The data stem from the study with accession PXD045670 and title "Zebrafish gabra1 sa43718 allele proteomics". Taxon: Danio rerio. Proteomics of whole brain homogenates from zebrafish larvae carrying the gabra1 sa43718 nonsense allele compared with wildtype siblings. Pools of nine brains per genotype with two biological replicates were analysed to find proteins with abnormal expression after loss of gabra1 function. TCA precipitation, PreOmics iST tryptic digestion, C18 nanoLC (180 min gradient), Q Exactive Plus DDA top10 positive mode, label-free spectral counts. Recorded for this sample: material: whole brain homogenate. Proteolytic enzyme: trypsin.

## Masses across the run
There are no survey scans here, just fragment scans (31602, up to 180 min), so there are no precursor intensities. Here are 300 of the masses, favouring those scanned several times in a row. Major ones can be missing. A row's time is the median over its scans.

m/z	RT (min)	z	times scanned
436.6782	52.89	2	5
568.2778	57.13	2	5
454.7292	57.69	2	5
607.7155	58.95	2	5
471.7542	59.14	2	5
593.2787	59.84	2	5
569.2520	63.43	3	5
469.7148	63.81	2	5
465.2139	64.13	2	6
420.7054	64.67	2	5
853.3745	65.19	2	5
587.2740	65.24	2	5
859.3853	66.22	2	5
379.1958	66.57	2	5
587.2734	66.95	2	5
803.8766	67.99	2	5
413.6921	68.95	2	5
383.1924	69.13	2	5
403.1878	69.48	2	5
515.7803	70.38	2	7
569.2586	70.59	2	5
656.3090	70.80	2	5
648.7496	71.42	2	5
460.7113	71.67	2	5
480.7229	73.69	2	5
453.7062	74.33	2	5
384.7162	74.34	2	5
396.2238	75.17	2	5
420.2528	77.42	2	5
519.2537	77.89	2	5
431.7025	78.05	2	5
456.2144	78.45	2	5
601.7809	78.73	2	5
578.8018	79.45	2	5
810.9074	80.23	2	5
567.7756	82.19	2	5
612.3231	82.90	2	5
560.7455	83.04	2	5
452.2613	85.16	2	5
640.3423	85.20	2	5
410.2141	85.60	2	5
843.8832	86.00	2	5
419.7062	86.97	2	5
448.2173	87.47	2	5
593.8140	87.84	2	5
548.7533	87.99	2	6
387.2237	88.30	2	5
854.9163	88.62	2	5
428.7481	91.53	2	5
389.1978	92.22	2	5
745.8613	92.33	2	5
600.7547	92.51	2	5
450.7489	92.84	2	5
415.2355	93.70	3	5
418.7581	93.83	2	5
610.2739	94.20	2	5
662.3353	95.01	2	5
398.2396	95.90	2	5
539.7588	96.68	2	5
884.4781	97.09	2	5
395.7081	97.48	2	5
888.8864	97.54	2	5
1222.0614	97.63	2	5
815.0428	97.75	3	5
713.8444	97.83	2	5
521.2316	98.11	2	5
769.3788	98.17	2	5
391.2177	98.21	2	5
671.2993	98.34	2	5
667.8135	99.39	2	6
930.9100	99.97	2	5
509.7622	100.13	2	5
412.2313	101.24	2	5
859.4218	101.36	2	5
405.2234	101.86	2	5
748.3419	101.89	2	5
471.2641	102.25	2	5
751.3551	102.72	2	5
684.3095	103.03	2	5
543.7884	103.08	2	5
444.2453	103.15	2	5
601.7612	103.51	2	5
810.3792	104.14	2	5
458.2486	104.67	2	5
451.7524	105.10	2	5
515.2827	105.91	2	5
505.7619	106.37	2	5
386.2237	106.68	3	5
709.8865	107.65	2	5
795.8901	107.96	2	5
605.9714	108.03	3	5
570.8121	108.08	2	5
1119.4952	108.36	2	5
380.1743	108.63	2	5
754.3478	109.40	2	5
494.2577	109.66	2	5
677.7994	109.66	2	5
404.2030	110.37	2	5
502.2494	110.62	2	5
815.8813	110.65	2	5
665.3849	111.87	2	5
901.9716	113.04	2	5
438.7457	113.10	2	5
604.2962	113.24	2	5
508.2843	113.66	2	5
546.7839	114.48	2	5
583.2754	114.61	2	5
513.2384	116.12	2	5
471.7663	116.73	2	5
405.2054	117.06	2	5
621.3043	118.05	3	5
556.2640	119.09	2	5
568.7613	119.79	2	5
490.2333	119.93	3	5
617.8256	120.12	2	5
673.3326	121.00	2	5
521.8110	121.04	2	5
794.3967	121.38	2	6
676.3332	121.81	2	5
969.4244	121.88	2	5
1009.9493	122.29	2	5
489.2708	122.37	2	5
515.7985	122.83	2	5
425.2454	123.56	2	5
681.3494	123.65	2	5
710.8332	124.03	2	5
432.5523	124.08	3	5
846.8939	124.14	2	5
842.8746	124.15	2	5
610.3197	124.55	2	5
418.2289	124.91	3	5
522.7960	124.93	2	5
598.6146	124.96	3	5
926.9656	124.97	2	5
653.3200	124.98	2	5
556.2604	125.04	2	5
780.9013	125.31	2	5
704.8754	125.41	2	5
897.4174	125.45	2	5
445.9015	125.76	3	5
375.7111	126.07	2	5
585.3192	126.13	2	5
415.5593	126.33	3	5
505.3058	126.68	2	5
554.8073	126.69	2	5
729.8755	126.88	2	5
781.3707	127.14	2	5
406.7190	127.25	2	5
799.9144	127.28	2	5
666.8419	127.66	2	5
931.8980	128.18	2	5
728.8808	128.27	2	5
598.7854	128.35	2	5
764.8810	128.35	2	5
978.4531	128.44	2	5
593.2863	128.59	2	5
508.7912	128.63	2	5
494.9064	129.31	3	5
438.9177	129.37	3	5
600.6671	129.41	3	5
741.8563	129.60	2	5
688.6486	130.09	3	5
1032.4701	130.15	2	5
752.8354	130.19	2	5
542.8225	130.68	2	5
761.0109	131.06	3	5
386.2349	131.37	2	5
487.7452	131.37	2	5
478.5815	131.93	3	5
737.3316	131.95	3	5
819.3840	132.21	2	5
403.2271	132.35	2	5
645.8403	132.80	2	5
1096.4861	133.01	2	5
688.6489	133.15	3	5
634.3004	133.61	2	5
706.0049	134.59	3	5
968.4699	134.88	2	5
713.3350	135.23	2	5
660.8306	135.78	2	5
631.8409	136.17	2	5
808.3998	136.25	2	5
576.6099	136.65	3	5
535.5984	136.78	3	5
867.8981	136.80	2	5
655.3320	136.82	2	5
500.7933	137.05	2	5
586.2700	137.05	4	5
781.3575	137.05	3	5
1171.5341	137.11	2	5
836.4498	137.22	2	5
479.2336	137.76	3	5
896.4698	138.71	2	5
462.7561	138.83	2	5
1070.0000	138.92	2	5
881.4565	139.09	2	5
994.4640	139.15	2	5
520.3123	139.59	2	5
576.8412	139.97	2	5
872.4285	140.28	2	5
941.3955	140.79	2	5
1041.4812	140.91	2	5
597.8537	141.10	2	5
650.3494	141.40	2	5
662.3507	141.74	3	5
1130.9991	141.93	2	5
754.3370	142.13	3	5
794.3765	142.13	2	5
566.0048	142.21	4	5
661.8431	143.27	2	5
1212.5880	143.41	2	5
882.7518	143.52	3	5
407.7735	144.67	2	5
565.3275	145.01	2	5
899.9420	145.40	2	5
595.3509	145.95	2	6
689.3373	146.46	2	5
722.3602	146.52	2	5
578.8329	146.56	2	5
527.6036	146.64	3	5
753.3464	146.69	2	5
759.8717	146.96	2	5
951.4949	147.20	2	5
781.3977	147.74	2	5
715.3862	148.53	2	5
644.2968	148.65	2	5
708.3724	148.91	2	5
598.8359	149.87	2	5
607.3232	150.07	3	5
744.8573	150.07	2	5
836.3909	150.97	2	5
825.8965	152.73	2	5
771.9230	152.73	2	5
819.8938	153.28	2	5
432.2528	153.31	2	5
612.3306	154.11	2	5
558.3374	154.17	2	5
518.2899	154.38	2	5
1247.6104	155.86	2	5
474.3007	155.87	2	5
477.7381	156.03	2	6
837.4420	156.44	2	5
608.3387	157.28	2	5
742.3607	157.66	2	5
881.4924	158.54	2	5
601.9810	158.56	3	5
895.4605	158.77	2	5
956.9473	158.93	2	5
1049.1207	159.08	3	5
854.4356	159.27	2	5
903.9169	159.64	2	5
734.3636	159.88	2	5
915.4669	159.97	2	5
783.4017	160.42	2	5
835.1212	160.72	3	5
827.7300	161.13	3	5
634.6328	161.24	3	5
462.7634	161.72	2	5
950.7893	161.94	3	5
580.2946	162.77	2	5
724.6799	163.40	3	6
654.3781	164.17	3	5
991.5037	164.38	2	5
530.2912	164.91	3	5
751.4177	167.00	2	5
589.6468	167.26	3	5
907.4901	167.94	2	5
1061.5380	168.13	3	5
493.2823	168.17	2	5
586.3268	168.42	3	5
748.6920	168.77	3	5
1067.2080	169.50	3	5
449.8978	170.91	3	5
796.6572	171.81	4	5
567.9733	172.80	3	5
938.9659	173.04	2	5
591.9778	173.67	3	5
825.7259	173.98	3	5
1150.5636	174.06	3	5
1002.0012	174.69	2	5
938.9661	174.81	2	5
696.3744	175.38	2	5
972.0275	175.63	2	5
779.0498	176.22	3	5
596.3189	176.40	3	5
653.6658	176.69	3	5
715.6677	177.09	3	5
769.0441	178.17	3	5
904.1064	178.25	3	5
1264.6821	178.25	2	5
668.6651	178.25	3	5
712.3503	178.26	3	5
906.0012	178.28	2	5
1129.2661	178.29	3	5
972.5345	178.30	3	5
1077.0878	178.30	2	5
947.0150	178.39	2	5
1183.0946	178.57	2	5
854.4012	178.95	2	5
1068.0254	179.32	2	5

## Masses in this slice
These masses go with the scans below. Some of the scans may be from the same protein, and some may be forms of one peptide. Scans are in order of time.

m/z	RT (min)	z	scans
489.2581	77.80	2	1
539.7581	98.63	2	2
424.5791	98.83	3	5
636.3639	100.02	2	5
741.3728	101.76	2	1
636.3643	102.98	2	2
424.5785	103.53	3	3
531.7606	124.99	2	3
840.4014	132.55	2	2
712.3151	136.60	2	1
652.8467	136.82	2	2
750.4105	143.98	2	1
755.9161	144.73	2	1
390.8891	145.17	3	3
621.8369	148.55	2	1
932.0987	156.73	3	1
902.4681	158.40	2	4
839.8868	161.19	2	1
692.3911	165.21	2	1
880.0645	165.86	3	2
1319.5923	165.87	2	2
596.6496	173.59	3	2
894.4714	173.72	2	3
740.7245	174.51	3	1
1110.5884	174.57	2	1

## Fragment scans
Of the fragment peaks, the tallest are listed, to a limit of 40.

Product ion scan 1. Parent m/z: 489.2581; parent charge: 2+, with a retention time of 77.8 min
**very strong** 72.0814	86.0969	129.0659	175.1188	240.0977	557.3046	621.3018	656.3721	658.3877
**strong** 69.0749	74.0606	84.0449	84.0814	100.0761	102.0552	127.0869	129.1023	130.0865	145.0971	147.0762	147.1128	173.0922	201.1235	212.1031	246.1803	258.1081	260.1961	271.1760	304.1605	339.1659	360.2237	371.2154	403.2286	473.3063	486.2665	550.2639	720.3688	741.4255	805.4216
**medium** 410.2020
Best hit: ATM[Oxidation]GQLNVK (99%)
Fragment matches:
imm V: 72.0814
imm T: 74.0606
imm Q-NH3: 84.0449
imm K-NH3: 84.0814
imm L/I: 86.0969
y1-H2O: 129.1023
y1-NH3: 130.0865
a2: 145.0971
y1: 147.1128
b2: 173.0922
y2: 246.1803
y3: 360.2237
y4: 473.3063
y6: 658.3877
y7-CH4SO: 741.4255
y7: 805.4216

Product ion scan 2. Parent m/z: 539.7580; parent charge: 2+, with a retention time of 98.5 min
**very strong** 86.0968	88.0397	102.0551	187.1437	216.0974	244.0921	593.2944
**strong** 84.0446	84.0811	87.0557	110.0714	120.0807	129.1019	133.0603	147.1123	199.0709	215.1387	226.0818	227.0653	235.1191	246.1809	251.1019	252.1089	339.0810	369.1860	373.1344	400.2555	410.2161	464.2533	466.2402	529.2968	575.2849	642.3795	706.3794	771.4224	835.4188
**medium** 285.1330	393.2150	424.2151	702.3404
Best hit: NEELEAM[Oxidation]VK (99%)
Fragment matches:
imm E-H2O: 84.0446
imm K-NH3: 84.0811
imm L/I: 86.0968
a1: 87.0557
imm E: 102.0551
y1-H2O: 129.1019
y1: 147.1123
a2: 216.0974
b2-H2O: 226.0818
b2-NH3: 227.0653
b2: 244.0921
y2: 246.1809
b3: 373.1344
y3: 393.2150
y4-CH4SO: 400.2555
y4: 464.2533
y5-CH4SO: 529.2968
y5-H2O: 575.2849
y5: 593.2944
y6-CH4SO: 642.3795
y6: 706.3794
y7-CH4SO: 771.4224
y7: 835.4188

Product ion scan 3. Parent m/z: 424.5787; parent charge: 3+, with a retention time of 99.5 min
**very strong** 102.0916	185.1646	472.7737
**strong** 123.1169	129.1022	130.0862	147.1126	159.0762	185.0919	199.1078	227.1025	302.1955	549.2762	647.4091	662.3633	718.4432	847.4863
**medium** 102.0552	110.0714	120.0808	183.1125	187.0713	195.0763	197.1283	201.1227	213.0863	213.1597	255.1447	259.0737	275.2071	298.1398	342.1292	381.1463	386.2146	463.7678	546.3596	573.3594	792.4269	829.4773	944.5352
Best hit: VLDPEATGTIKK (99%)
Fragment matches:
imm E: 102.0552
y1-H2O: 129.1022
y1-NH3: 130.0862
y1: 147.1126
a2: 185.1646
b2: 213.1597
y2: 275.2071
internal-PEA: 298.1398
internal-DPE: 342.1292
y9-H2O²⁺: 463.7678
y9²⁺: 472.7737
y5: 546.3596
y6: 647.4091
y7: 718.4432
y8-H2O: 829.4773
y8: 847.4863
y9: 944.5352

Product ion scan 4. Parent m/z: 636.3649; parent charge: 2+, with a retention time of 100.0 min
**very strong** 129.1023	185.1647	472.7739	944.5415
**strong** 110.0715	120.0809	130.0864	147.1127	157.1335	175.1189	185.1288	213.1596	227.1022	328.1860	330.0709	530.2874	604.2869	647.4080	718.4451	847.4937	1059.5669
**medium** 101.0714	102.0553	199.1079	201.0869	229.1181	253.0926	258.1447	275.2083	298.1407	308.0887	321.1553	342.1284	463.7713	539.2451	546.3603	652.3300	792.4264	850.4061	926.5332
Same neutral mass as scan 3, at another charge and at about the same time. The peaks in common include that scan's y1, y2, y5, y6, y7, y8, y9 and y9²⁺.
Best hit: VLDPEATGTIKK (99%)
Fragment matches:
imm E: 102.0553
y1-H2O: 129.1023
y1-NH3: 130.0864
y1: 147.1127
a2: 185.1647
internal-PE-CO: 199.1079
internal-EA: 201.0869
b2: 213.1596
internal-PE: 227.1022
internal-LD: 229.1181
y2: 275.2083
internal-PEA: 298.1407
b3: 328.1860
internal-DPE: 342.1284
y9-H2O²⁺: 463.7713
y9²⁺: 472.7739
y10²⁺: 530.2874
y5: 546.3603
y6: 647.4080
y7: 718.4451
y8: 847.4937
y9-H2O: 926.5332
y9: 944.5415
y10: 1059.5669

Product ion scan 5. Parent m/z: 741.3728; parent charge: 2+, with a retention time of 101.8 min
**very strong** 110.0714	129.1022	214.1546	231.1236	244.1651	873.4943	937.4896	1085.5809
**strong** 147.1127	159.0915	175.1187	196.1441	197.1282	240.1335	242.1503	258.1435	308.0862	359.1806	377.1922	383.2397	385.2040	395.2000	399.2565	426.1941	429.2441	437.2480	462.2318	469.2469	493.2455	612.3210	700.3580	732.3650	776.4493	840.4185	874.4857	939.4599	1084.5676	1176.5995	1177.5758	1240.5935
Best hit: QISDTPPHIAAGM[Oxidation]K (90%)
Fragment matches:
imm H: 110.0714
y1-H2O: 129.1022
y1: 147.1127
a2: 214.1546
b2: 242.1503
b4-H2O: 426.1941
y5-CH4SO: 429.2441
y9-CH4SO²⁺: 437.2480
y9²⁺: 469.2469
y5: 493.2455
precursor-H2O²⁺: 732.3650
y9-CH4SO: 873.4943
y9: 937.4896
y12-CH4SO: 1176.5995
y12: 1240.5935

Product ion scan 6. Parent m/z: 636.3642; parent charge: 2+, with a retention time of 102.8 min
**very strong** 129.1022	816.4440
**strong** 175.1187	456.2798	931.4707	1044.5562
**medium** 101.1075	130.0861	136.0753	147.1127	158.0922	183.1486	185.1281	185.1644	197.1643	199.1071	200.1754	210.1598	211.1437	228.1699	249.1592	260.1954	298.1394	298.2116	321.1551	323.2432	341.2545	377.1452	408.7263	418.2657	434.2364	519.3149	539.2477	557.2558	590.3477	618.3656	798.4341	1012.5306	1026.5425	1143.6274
Best hit: KVLDPEATGTIK (99%)
Fragment matches:
a1: 101.1075
y1-H2O: 129.1022
y1-NH3: 130.0861
y1: 147.1127
a2: 200.1754
b2-H2O: 210.1598
b2-NH3: 211.1437
b2: 228.1699
y2: 260.1954
internal-PEA: 298.1394
b3-H2O: 323.2432
b3: 341.2545
y8²⁺: 408.7263
y4: 418.2657
b4: 456.2798
y5: 519.3149
internal-PEATGT: 557.2558
y6: 590.3477
y8-H2O: 798.4341
y8: 816.4440
y9: 931.4707
b10: 1012.5306
y10-H2O: 1026.5425
y10: 1044.5562
y11: 1143.6274

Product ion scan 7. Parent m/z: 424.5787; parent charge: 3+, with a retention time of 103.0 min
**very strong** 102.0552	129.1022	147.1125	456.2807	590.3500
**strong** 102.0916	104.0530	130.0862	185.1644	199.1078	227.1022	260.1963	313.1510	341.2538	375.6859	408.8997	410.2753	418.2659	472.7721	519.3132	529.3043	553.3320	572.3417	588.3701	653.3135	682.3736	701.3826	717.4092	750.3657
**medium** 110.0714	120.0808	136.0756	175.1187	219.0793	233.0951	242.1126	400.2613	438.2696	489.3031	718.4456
Same neutral mass as scan 6, in a different charge state and at about the same time. Shared peaks include that scan's b3, b4, y1, y2, y4, y5 and y6.
Best hit: KVLDPEATGTIK (99%)
Fragment matches:
imm E: 102.0552
y1-H2O: 129.1022
y1-NH3: 130.0862
y1: 147.1125
internal-PE-CO: 199.1078
internal-PE: 227.1022
y2: 260.1963
b3: 341.2538
y4: 418.2659
b4-H2O: 438.2696
b4: 456.2807
y5: 519.3132
b5: 553.3320
y6-H2O: 572.3417
y6: 590.3500
b6: 682.3736
y7-H2O: 701.3826

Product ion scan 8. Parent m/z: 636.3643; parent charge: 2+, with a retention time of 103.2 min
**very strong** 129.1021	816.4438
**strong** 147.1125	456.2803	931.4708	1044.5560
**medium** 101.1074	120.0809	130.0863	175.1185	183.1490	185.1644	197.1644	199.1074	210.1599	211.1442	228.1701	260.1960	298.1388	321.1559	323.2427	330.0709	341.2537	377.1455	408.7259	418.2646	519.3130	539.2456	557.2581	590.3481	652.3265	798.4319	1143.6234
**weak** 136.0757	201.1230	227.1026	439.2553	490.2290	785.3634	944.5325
Same precursor as scan 6 and at about the same time. The peaks in common include that scan's y4, y5, y6, y8, y8²⁺, y9, y10 and y11.
Best hit: KVLDPEATGTIK (99%)
Fragment matches:
a1: 101.1074
y1-H2O: 129.1021
y1-NH3: 130.0863
y1: 147.1125
internal-PE-CO: 199.1074
b2-H2O: 210.1599
b2-NH3: 211.1442
internal-PE: 227.1026
b2: 228.1701
y2: 260.1960
internal-PEA: 298.1388
b3-H2O: 323.2427
b3: 341.2537
y8²⁺: 408.7259
y4: 418.2646
b4-NH3: 439.2553
b4: 456.2803
y5: 519.3130
internal-PEATGT: 557.2581
y6: 590.3481
y8-H2O: 798.4319
y8: 816.4438
y9: 931.4708
y10: 1044.5560
y11: 1143.6234

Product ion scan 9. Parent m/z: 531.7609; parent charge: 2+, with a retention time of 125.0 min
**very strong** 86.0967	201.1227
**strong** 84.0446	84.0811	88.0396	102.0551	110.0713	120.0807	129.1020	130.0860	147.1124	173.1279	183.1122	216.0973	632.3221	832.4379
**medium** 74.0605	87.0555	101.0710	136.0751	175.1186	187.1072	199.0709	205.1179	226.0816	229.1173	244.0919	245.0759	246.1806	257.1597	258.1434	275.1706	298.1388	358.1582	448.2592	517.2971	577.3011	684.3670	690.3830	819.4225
Relative to scan 2, this peptide measures about 15.99 Da lighter. Shared peaks include scan 2's b2, y1 and y2. Moved by the same mass: that scan's y4 to 448.2592, y5 to 577.3011, y6 to 690.3830, y7 to 819.4225.
Best hit: NEELEAMVK (99%)
Fragment matches:
imm E-H2O: 84.0446
imm K-NH3: 84.0811
imm L/I: 86.0967
a1: 87.0555
imm E: 102.0551
y1-H2O: 129.1020
y1-NH3: 130.0860
y1: 147.1124
a2: 216.0973
b2-H2O: 226.0816
b2: 244.0919
y2: 246.1806
y4: 448.2592
y5: 577.3011
y6: 690.3830
y7: 819.4225

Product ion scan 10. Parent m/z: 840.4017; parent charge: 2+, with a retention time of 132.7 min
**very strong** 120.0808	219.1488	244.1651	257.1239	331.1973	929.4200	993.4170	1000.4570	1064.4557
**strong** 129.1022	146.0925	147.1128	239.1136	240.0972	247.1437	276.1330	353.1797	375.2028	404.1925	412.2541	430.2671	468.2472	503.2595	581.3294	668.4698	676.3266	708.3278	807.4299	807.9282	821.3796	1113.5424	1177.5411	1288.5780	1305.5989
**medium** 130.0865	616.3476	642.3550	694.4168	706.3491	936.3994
Best hit: VFQQLAGDDM[Oxidation]EVSPK (99%)
Fragment matches:
imm F: 120.0808
y1-H2O: 129.1022
y1-NH3: 130.0865
y1: 147.1128
a2: 219.1488
y2: 244.1651
b2: 247.1437
internal-QQ: 257.1239
internal-FQ: 276.1330
y3: 331.1973
b3: 375.2028
internal-FQQ: 404.1925
y4-H2O: 412.2541
y4: 430.2671
b4: 503.2595
b5: 616.3476
y6: 706.3491
y13-H2O²⁺: 708.3278
y7: 821.3796
y9-CH4SO: 929.4200
y8: 936.3994
y9: 993.4170
y10-CH4SO: 1000.4570
y10: 1064.4557
y11-CH4SO: 1113.5424
y11: 1177.5411
y12-NH3: 1288.5780
y12: 1305.5989

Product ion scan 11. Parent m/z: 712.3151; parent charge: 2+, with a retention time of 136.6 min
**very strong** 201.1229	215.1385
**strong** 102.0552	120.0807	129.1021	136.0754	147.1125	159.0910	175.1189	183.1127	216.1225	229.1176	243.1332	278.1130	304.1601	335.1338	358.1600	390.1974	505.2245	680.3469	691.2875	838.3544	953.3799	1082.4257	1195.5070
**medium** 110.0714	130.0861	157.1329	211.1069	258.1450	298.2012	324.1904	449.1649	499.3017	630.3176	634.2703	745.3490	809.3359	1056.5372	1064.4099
Best hit: EVLEDFGEDNEK (99%)
Fragment matches:
a1: 102.0552
imm F: 120.0807
y1-H2O: 129.1021
y1-NH3: 130.0861
y1: 147.1125
a2: 201.1229
b2-H2O: 211.1069
internal-LE-CO: 215.1385
b2: 229.1176
internal-LE: 243.1332
y2-H2O: 258.1450
b3-H2O: 324.1904
internal-LED: 358.1600
y3: 390.1974
internal-EDFG: 449.1649
y4: 505.2245
y5: 634.2703
y6: 691.2875
y7: 838.3544
y8: 953.3799
y9-H2O: 1064.4099
y9: 1082.4257
y10: 1195.5070

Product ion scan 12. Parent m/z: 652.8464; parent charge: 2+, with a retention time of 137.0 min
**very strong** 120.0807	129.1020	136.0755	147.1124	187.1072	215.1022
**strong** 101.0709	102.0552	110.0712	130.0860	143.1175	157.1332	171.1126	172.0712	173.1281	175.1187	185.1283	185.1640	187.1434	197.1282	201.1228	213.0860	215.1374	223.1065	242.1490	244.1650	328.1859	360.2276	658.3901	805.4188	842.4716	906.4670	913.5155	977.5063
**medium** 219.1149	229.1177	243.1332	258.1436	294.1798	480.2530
Compared with scan 1, this peptide measures about 327.18 Da heavier. Recurring here: that scan's y1, y3, y6 and y7.
Best hit: DVLATM[Oxidation]GQLNVK (99%)
Fragment matches:
imm Q: 101.0709
y1-H2O: 129.1020
y1-NH3: 130.0860
y1: 147.1124
a2: 187.1072
b2: 215.1022
b3: 328.1859
y3: 360.2276
y9-H2O²⁺: 480.2530
y6: 658.3901
y7: 805.4188
y8-CH4SO: 842.4716
y8: 906.4670
y9: 977.5063

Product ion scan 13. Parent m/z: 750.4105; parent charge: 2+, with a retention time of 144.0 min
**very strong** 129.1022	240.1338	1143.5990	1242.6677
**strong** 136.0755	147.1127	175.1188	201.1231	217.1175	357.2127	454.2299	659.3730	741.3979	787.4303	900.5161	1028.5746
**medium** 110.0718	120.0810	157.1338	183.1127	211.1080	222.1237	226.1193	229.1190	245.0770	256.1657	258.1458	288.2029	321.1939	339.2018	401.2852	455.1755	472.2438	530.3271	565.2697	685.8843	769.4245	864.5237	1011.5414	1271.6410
Best hit: EKVDQLQEELLR (99%)
Fragment matches:
y1: 175.1188
b2-H2O: 240.1338
b2: 258.1458
y2: 288.2029
b3-H2O: 339.2018
b3: 357.2127
y3: 401.2852
b4-H2O: 454.2299
b4: 472.2438
y4: 530.3271
y5: 659.3730
y11²⁺: 685.8843
precursor-H2O²⁺: 741.3979
y6-H2O: 769.4245
y6: 787.4303
y7: 900.5161
y8-NH3: 1011.5414
y8: 1028.5746
y9: 1143.5990
y10: 1242.6677

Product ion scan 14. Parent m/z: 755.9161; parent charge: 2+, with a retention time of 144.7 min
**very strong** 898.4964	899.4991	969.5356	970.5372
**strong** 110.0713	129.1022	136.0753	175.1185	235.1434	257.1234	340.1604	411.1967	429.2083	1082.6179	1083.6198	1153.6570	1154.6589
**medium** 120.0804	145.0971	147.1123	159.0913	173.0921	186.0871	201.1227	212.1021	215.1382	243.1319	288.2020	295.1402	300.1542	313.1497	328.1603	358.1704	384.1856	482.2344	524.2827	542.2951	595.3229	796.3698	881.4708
Best hit: TAGGAAIAPPTSLVER (90%)
Fragment matches:
a2: 145.0971
b2: 173.0921
y1: 175.1185
internal-AGG: 186.0871
internal-SL: 201.1227
b3-H2O: 212.1021
internal-AGGA: 257.1234
b5-H2O: 340.1604
b5: 358.1704
b6-H2O: 411.1967
b6: 429.2083
b7-H2O: 524.2827
b7: 542.2951
b8-H2O: 595.3229
y8-NH3: 881.4708
y8: 898.4964
y8 M+1: 899.4991
y9: 969.5356
y9 M+1: 970.5372
y10: 1082.6179
y11: 1153.6570
y11 M+1: 1154.6589

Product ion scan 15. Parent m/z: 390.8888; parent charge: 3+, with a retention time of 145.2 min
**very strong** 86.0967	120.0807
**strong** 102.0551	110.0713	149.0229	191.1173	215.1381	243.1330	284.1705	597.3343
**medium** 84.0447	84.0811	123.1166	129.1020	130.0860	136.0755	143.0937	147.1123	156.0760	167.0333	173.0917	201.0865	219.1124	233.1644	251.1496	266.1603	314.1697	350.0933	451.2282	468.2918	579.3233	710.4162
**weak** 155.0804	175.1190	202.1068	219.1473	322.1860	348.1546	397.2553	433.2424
Best hit: LEAFIEALHK (99%)
Fragment matches:
imm E-H2O: 84.0447
imm K-NH3: 84.0811
imm L/I: 86.0967
imm E: 102.0551
imm H: 110.0713
imm F: 120.0807
y1-H2O: 129.1020
y1-NH3: 130.0860
y1: 147.1123
internal-EA-CO: 173.0917
internal-AF-CO: 191.1173
internal-EA: 201.0865
a2: 215.1381
internal-AF: 219.1124
b2: 243.1330
internal-LH: 251.1496
y2-H2O: 266.1603
y2: 284.1705
b3: 314.1697
internal-ALH: 322.1860
internal-EAF: 348.1546
y3: 397.2553
internal-EALH: 451.2282
y4: 468.2918
y5-H2O: 579.3233
y5: 597.3343
y6: 710.4162

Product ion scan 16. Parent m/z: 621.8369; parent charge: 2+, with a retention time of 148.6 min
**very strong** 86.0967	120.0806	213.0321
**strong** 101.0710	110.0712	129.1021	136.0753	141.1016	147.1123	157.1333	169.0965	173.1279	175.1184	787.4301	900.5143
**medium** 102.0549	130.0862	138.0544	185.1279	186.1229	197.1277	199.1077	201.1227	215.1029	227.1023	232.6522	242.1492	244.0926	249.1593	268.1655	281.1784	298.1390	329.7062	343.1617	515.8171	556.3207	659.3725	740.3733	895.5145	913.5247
Relative to scan 13, this peptide measures about 257.15 Da lighter. Recurring here: scan 13's y1, y5, y6 and y7. Moved by the same mass: scan 13's b4 to 215.1029 (b2 here).
Best hit: VDQLQEELLR (99%)
Fragment matches:
imm L/I: 86.0967
imm Q: 101.0710
imm E: 102.0549
y1: 175.1184
b2: 215.1029
b3: 343.1617
y5: 659.3725
y6: 787.4301
y7: 900.5143

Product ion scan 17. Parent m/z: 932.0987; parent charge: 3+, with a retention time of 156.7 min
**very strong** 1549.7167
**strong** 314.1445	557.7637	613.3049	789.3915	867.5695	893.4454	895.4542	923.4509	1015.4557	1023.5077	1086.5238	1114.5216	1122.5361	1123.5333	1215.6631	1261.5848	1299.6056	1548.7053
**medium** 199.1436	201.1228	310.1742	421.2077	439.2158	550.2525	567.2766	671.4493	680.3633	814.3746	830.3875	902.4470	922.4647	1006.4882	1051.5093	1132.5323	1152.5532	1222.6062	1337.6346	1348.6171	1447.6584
Best hit: RQQAEGGSSNVFSM[Oxidation]FEQSQIQEYK (99%)
Fragment matches:
y2: 310.1742
y3-H2O: 421.2077
y3: 439.2158
y4-NH3: 550.2525
b11²⁺: 557.7637
y4: 567.2766
b5: 613.3049
y5: 680.3633
b8: 814.3746
y7: 895.4542
y8-NH3: 1006.4882
b10: 1015.4557
y8: 1023.5077
a11: 1086.5238
b11: 1114.5216
y9: 1152.5532
b12: 1261.5848
y10: 1299.6056
b13: 1348.6171

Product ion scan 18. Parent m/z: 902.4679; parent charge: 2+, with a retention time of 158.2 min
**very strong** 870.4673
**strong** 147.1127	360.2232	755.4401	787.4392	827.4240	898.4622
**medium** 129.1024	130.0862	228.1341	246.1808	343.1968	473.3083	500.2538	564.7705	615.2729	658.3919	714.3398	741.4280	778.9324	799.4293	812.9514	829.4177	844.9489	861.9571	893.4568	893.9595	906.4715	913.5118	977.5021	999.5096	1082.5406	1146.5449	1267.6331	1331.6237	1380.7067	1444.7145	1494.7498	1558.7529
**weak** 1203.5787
Relative to scan 12, the neutral mass is about 499.24 Da heavier. Shared peaks include that scan's y1, y3, y6, y8 and y9. Shifted by that mass: that scan's b2 to 714.3398 (b6 here), b3 to 827.4240 (b7 here).
Best hit: DDLRDVLATM[Oxidation]GQLNVK (99%)
Fragment matches:
y1-H2O: 129.1024
y1-NH3: 130.0862
y1: 147.1127
internal-LN: 228.1341
y2: 246.1808
y3-NH3: 343.1968
y3: 360.2232
y4: 473.3083
b10-H2O²⁺: 564.7705
b5: 615.2729
y6: 658.3919
b6: 714.3398
y7-CH4SO: 741.4280
y14-CH4SO²⁺: 755.4401
y14-NH3²⁺: 778.9324
y14²⁺: 787.4392
a7: 799.4293
y15-CH4SO²⁺: 812.9514
b7: 827.4240
b15²⁺: 829.4177
y15²⁺: 844.9489
a8: 870.4673
precursor-H2O²⁺: 893.4568
precursor-NH3²⁺: 893.9595
b8: 898.4622
y8: 906.4715
y9-CH4SO: 913.5118
y9: 977.5021
b9: 999.5096
b10-CH4SO: 1082.5406
b10: 1146.5449
b12-CH4SO: 1267.6331
b12: 1331.6237
b13-CH4SO: 1380.7067
b13: 1444.7145
b14-CH4SO: 1494.7498
b14: 1558.7529

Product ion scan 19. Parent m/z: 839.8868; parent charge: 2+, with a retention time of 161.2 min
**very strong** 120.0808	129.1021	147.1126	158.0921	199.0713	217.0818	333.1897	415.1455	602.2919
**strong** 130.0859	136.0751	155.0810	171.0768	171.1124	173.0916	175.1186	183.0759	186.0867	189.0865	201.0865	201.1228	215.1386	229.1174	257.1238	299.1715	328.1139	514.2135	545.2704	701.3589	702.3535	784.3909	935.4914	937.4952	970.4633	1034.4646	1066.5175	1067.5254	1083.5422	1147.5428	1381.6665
Best hit: DTESVIADM[Oxidation]VGPDWK (99%)
Fragment matches:
y1-H2O: 129.1021
y1-NH3: 130.0859
y1: 147.1126
internal-GP: 155.0810
a2: 189.0865
b2-H2O: 199.0713
b2: 217.0818
b3-H2O: 328.1139
y2: 333.1897
b4-H2O: 415.1455
b5-H2O: 514.2135
y4: 545.2704
y5: 602.2919
y6: 701.3589
y9-CH4SO: 970.4633
y9: 1034.4646
y10-CH4SO: 1083.5422
y10: 1147.5428

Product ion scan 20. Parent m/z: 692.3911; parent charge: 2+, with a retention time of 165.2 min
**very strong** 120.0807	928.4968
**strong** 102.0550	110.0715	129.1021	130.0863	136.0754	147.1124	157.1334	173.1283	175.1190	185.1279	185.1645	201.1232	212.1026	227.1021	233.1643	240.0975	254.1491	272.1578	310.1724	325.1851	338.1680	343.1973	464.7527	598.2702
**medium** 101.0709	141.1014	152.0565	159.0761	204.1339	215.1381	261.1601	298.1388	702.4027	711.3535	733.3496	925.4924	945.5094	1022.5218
Best hit: LASALPELEEIAK (99%)
Fragment matches:
imm E: 102.0550
y1-H2O: 129.1021
y1-NH3: 130.0863
y1: 147.1124
a2: 157.1334
b2: 185.1279
y2-NH3: 201.1232
b3-H2O: 254.1491
b3: 272.1578
b4-H2O: 325.1851
b4: 343.1973
y8²⁺: 464.7527
internal-PELEE: 598.2702
y6: 702.4027
internal-PELEEI: 711.3535
y8: 928.4968

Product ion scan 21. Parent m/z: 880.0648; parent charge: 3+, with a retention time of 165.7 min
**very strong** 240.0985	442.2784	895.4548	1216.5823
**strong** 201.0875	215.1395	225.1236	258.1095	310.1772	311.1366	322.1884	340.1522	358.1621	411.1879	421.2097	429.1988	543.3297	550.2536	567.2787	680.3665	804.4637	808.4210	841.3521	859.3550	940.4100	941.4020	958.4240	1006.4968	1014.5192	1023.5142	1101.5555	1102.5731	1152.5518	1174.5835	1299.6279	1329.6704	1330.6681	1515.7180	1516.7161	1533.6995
Relative to scan 17, the neutral mass is about 156.10 Da lighter. Recurring here: scan 17's y2, y4, y5, y7, y8, y9 and y10. Shifted by that mass: that scan's b10 to 859.3550 (b9 here), b11 to 958.4240 (b10 here).
Best hit: QQAEGGSSNVFSM[Oxidation]FEQSQIQEYK (99%)
Fragment matches:
internal-AE: 201.0875
b2-NH3: 240.0985
internal-EQ: 258.1095
y2: 310.1772
b3-NH3: 311.1366
y3-H2O: 421.2097
y4-NH3: 550.2536
y4: 567.2787
y5: 680.3665
y6: 808.4210
b9-H2O: 841.3521
b9: 859.3550
y7: 895.4548
b10-H2O: 940.4100
b10-NH3: 941.4020
b10: 958.4240
y8-NH3: 1006.4968
y8: 1023.5142
y9: 1152.5518
y10: 1299.6279
y12: 1533.6995
Probably co-isolated: ELDALDSNDELTPLGR [z=2] - b3 358.1621, b4 429.1988, y4 442.2784, y5 543.3297, y9 1014.5192, y10 1101.5555, y11 1216.5823, y12 1329.6704

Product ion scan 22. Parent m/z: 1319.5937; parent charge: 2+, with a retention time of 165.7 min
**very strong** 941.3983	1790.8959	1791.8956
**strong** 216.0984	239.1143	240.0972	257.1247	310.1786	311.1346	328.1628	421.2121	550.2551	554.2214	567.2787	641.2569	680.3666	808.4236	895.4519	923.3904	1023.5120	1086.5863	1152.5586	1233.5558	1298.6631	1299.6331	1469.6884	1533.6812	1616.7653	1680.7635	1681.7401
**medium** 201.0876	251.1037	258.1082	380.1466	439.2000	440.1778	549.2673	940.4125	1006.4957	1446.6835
The same neutral mass as scan 21, in a different charge state and at about the same time. The peaks in common include scan 21's y4, y5, y6, y7, y8, y9, y10 and y12.
Best hit: QQAEGGSSNVFSM[Oxidation]FEQSQIQEYK (99%)
Fragment matches:
internal-AE: 201.0876
internal-QS: 216.0984
b2-H2O: 239.1143
b2-NH3: 240.0972
b2: 257.1247
internal-EQ: 258.1082
y2: 310.1786
b3-NH3: 311.1346
b3: 328.1628
y3-H2O: 421.2121
b4-H2O: 439.2000
b4-NH3: 440.1778
y4-H2O: 549.2673
y4-NH3: 550.2551
b6-NH3: 554.2214
y4: 567.2787
b7-NH3: 641.2569
y5: 680.3666
y6: 808.4236
y7: 895.4519
b10-H2O: 940.4125
b10-NH3: 941.3983
y8-NH3: 1006.4957
y8: 1023.5120
y9: 1152.5586
y10: 1299.6331
y11: 1446.6835
y12-CH4SO: 1469.6884
y12: 1533.6812
y13-CH4SO: 1616.7653
y13: 1680.7635

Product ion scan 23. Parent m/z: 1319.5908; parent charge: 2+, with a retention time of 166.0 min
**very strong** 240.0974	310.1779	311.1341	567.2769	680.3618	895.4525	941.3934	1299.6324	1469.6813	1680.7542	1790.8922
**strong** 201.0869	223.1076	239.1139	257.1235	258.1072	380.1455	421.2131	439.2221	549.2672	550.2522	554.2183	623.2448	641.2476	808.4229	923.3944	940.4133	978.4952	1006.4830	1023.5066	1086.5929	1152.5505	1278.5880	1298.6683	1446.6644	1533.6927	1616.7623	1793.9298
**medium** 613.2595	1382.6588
Same neutral mass as scan 21, in a different charge state and at about the same time. Recurring here: that scan's y4, y5, y6, y7, y8, y9, y10 and y12.
Best hit: QQAEGGSSNVFSM[Oxidation]FEQSQIQEYK (99%)
Fragment matches:
internal-AE: 201.0869
b2-H2O: 239.1139
b2-NH3: 240.0974
b2: 257.1235
internal-EQ: 258.1072
y2: 310.1779
b3-NH3: 311.1341
y3-H2O: 421.2131
y3: 439.2221
y4-H2O: 549.2672
y4-NH3: 550.2522
b6-NH3: 554.2183
y4: 567.2769
b7-NH3: 641.2476
y5: 680.3618
y6: 808.4229
y7: 895.4525
b10-H2O: 940.4133
b10-NH3: 941.3934
y8-NH3: 1006.4830
y8: 1023.5066
y9: 1152.5505
y10: 1299.6324
y11-CH4SO: 1382.6588
y11: 1446.6644
y12: 1533.6927
y13-CH4SO: 1616.7623
y13: 1680.7542

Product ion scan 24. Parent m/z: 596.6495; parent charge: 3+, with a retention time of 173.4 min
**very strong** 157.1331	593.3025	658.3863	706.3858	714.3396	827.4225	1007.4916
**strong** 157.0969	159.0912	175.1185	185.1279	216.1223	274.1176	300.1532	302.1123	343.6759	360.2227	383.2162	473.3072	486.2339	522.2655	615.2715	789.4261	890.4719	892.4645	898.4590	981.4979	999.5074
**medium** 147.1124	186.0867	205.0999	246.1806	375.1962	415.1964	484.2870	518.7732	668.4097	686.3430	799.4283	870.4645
Relative to scan 18, the neutral mass is about 15.99 Da lighter. The peaks in common include scan 18's b7, b8, b9, y1, y2, y3, y4 and y6. Shifted by that mass: scan 18's y8 to 890.4719.
Best hit: DDLRDVLATMGQLNVK (99%)
Fragment matches:
y1: 147.1124
y2: 246.1806
y3: 360.2227
y4: 473.3072
internal-LRDV: 484.2870
b5: 615.2715
y6: 658.3863
a6: 686.3430
b6: 714.3396
y7: 789.4261
a7: 799.4283
b7: 827.4225
a8: 870.4645
y8: 890.4719
b8: 898.4590
b9-H2O: 981.4979
b9: 999.5074
Probably co-isolated: AIDWLAFAER [z=2] - y1 175.1185, b2 185.1279, b3 300.1532, y3 375.1962, b4 486.2339, y4 522.2655, y5 593.3025, y6 706.3858, y7 892.4645, y8 1007.4916

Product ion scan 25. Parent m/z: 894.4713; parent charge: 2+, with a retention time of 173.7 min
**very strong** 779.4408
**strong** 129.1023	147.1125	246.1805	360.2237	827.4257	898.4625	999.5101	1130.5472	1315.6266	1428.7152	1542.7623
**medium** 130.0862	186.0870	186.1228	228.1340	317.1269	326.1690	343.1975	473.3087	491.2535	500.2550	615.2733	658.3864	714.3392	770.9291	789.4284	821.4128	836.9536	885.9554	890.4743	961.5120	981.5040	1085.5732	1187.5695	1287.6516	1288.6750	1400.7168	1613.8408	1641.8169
Same neutral mass as scan 24, at another charge and at about the same time. Shared peaks include scan 24's b9, y1, y2, y3, y4, y6, y7 and y8.
Best hit: DDLRDVLATMGQLNVK (99%)
Fragment matches:
y1-H2O: 129.1023
y1-NH3: 130.0862
y1: 147.1125
internal-GQ: 186.0870
internal-LN: 228.1340
y2: 246.1805
internal-MGQ: 317.1269
y3-NH3: 343.1975
y3: 360.2237
y4: 473.3087
b9-H2O²⁺: 491.2535
b5: 615.2733
y6: 658.3864
b6: 714.3392
y14-NH3²⁺: 770.9291
y14²⁺: 779.4408
y7: 789.4284
b15²⁺: 821.4128
b7: 827.4257
y15²⁺: 836.9536
precursor-NH3²⁺: 885.9554
y8: 890.4743
b8: 898.4625
y9: 961.5120
b9-H2O: 981.5040
b9: 999.5101
b10: 1130.5472
b11: 1187.5695
b12: 1315.6266
a13: 1400.7168
b13: 1428.7152
b14: 1542.7623
b15: 1641.8169

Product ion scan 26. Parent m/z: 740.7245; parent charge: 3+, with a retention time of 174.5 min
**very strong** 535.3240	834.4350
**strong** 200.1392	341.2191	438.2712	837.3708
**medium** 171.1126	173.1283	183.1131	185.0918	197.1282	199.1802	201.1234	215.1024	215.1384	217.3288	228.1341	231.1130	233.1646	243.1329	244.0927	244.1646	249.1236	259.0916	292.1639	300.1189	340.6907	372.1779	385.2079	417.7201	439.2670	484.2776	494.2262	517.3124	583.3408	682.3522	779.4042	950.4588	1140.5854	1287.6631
Best hit: GLVDVVSNIDQFVPSDPPPPK (99%)
Fragment matches:
b2: 171.1126
internal-PS: 185.0918
internal-VP: 197.1282
internal-NI-CO: 200.1392
internal-VD: 215.1024
internal-NI: 228.1341
internal-DQ: 244.0927
y2: 244.1646
internal-PPP: 292.1639
internal-PSD: 300.1189
y3: 341.2191
b4: 385.2079
y8²⁺: 417.7201
y4: 438.2712
b5: 484.2776
internal-PSDPP: 494.2262
y5: 535.3240
b6: 583.3408
y8: 834.4350
b11: 1140.5854
b12: 1287.6631

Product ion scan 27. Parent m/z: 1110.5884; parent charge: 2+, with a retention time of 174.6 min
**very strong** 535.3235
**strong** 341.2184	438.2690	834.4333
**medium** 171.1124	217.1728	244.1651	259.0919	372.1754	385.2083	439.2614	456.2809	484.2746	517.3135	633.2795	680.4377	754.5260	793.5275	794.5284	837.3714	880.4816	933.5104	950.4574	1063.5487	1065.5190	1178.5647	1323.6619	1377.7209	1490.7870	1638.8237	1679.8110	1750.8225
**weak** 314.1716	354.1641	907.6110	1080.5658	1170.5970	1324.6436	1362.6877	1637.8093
The same neutral mass as scan 26, in a different charge state and at about the same time. Recurring here: that scan's b2, b4, b5, y2, y3, y4, y5 and y8.
Best hit: GLVDVVSNIDQFVPSDPPPPK (90%)
Fragment matches:
b2: 171.1124
y2: 244.1651
internal-VDV: 314.1716
y3: 341.2184
b4: 385.2083
y4: 438.2690
a5: 456.2809
b5: 484.2746
y5: 535.3235
y8: 834.4333
b9-NH3: 880.4816
y9: 933.5104
y10-NH3: 1063.5487
y10: 1080.5658
y12: 1323.6619
y15: 1637.8093
y15 M+1: 1638.8237
Probably co-isolated: EELVATDTAIDILGFNNEEK [z=2] - b2 259.0919, b3 372.1754, y5 633.2795, y7 837.3714, y8 950.4574, y10 1178.5647, y12 1362.6877, y15 1679.8110

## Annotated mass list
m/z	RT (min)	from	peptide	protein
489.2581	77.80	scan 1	ATM[Oxidation]GQLNVK	mylpfb
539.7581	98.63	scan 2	NEELEAM[Oxidation]VK	mylpfb
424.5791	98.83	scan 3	VLDPEATGTIKK	mylpfb
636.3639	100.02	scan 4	VLDPEATGTIKK	mylpfb
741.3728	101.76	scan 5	QISDTPPHIAAGM[Oxidation]K	rbm17
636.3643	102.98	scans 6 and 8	KVLDPEATGTIK	mylpfb
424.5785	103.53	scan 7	KVLDPEATGTIK	mylpfb
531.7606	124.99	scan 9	NEELEAMVK	mylpfb
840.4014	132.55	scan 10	VFQQLAGDDM[Oxidation]EVSPK	capns1b
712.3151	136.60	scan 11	EVLEDFGEDNEK	opa1
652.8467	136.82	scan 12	DVLATM[Oxidation]GQLNVK	mylpfb
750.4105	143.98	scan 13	EKVDQLQEELLR	opa1
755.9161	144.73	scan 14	TAGGAAIAPPTSLVER	rbm17
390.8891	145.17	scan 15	LEAFIEALHK	opa1
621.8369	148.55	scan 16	VDQLQEELLR	opa1
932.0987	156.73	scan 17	RQQAEGGSSNVFSM[Oxidation]FEQSQIQEYK	mylpfb
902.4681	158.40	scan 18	DDLRDVLATM[Oxidation]GQLNVK	mylpfb
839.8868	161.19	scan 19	DTESVIADM[Oxidation]VGPDWK	opa1
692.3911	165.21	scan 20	LASALPELEEIAK	opa1
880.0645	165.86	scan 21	QQAEGGSSNVFSM[Oxidation]FEQSQIQEYK	mylpfb
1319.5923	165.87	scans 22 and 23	QQAEGGSSNVFSM[Oxidation]FEQSQIQEYK	mylpfb
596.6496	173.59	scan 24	DDLRDVLATMGQLNVK	mylpfb
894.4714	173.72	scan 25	DDLRDVLATMGQLNVK	mylpfb
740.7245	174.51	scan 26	GLVDVVSNIDQFVPSDPPPPK	capns1b
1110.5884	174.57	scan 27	GLVDVVSNIDQFVPSDPPPPK	capns1b

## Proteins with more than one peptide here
- Scans 1, 2, 3, 4, 6, 7, 8, 9, 12, 17, 18, 21, 22, 23, 24 and 25: 8 peptides of Myosin regulatory light chain 2, skeletal muscle isoform B (mylpfb, Q66I73). These scans cover residues 9-32, 49-73 and 106-118 of its 170 residues.
- Scans 5 and 14: 2 peptides of Splicing factor 45 (rbm17, A0A8M2BC07). These scans cover residues 67-80 and 177-192 of its 419 residues.
- Scans 10, 26 and 27: 2 peptides of Calpain small subunit 1b isoform X1 (capns1b, B3DFQ1). These scans cover residues 9-29 and 49-63 of its 213 residues.
- Scans 11, 13, 15, 16, 19 and 20: 6 peptides of Dynamin-like GTPase OPA1, mitochondrial (opa1, Q5U3A7). These scans cover residues 151-163, 219-230, 764-778, 918-929 and 955-964 of its 966 residues.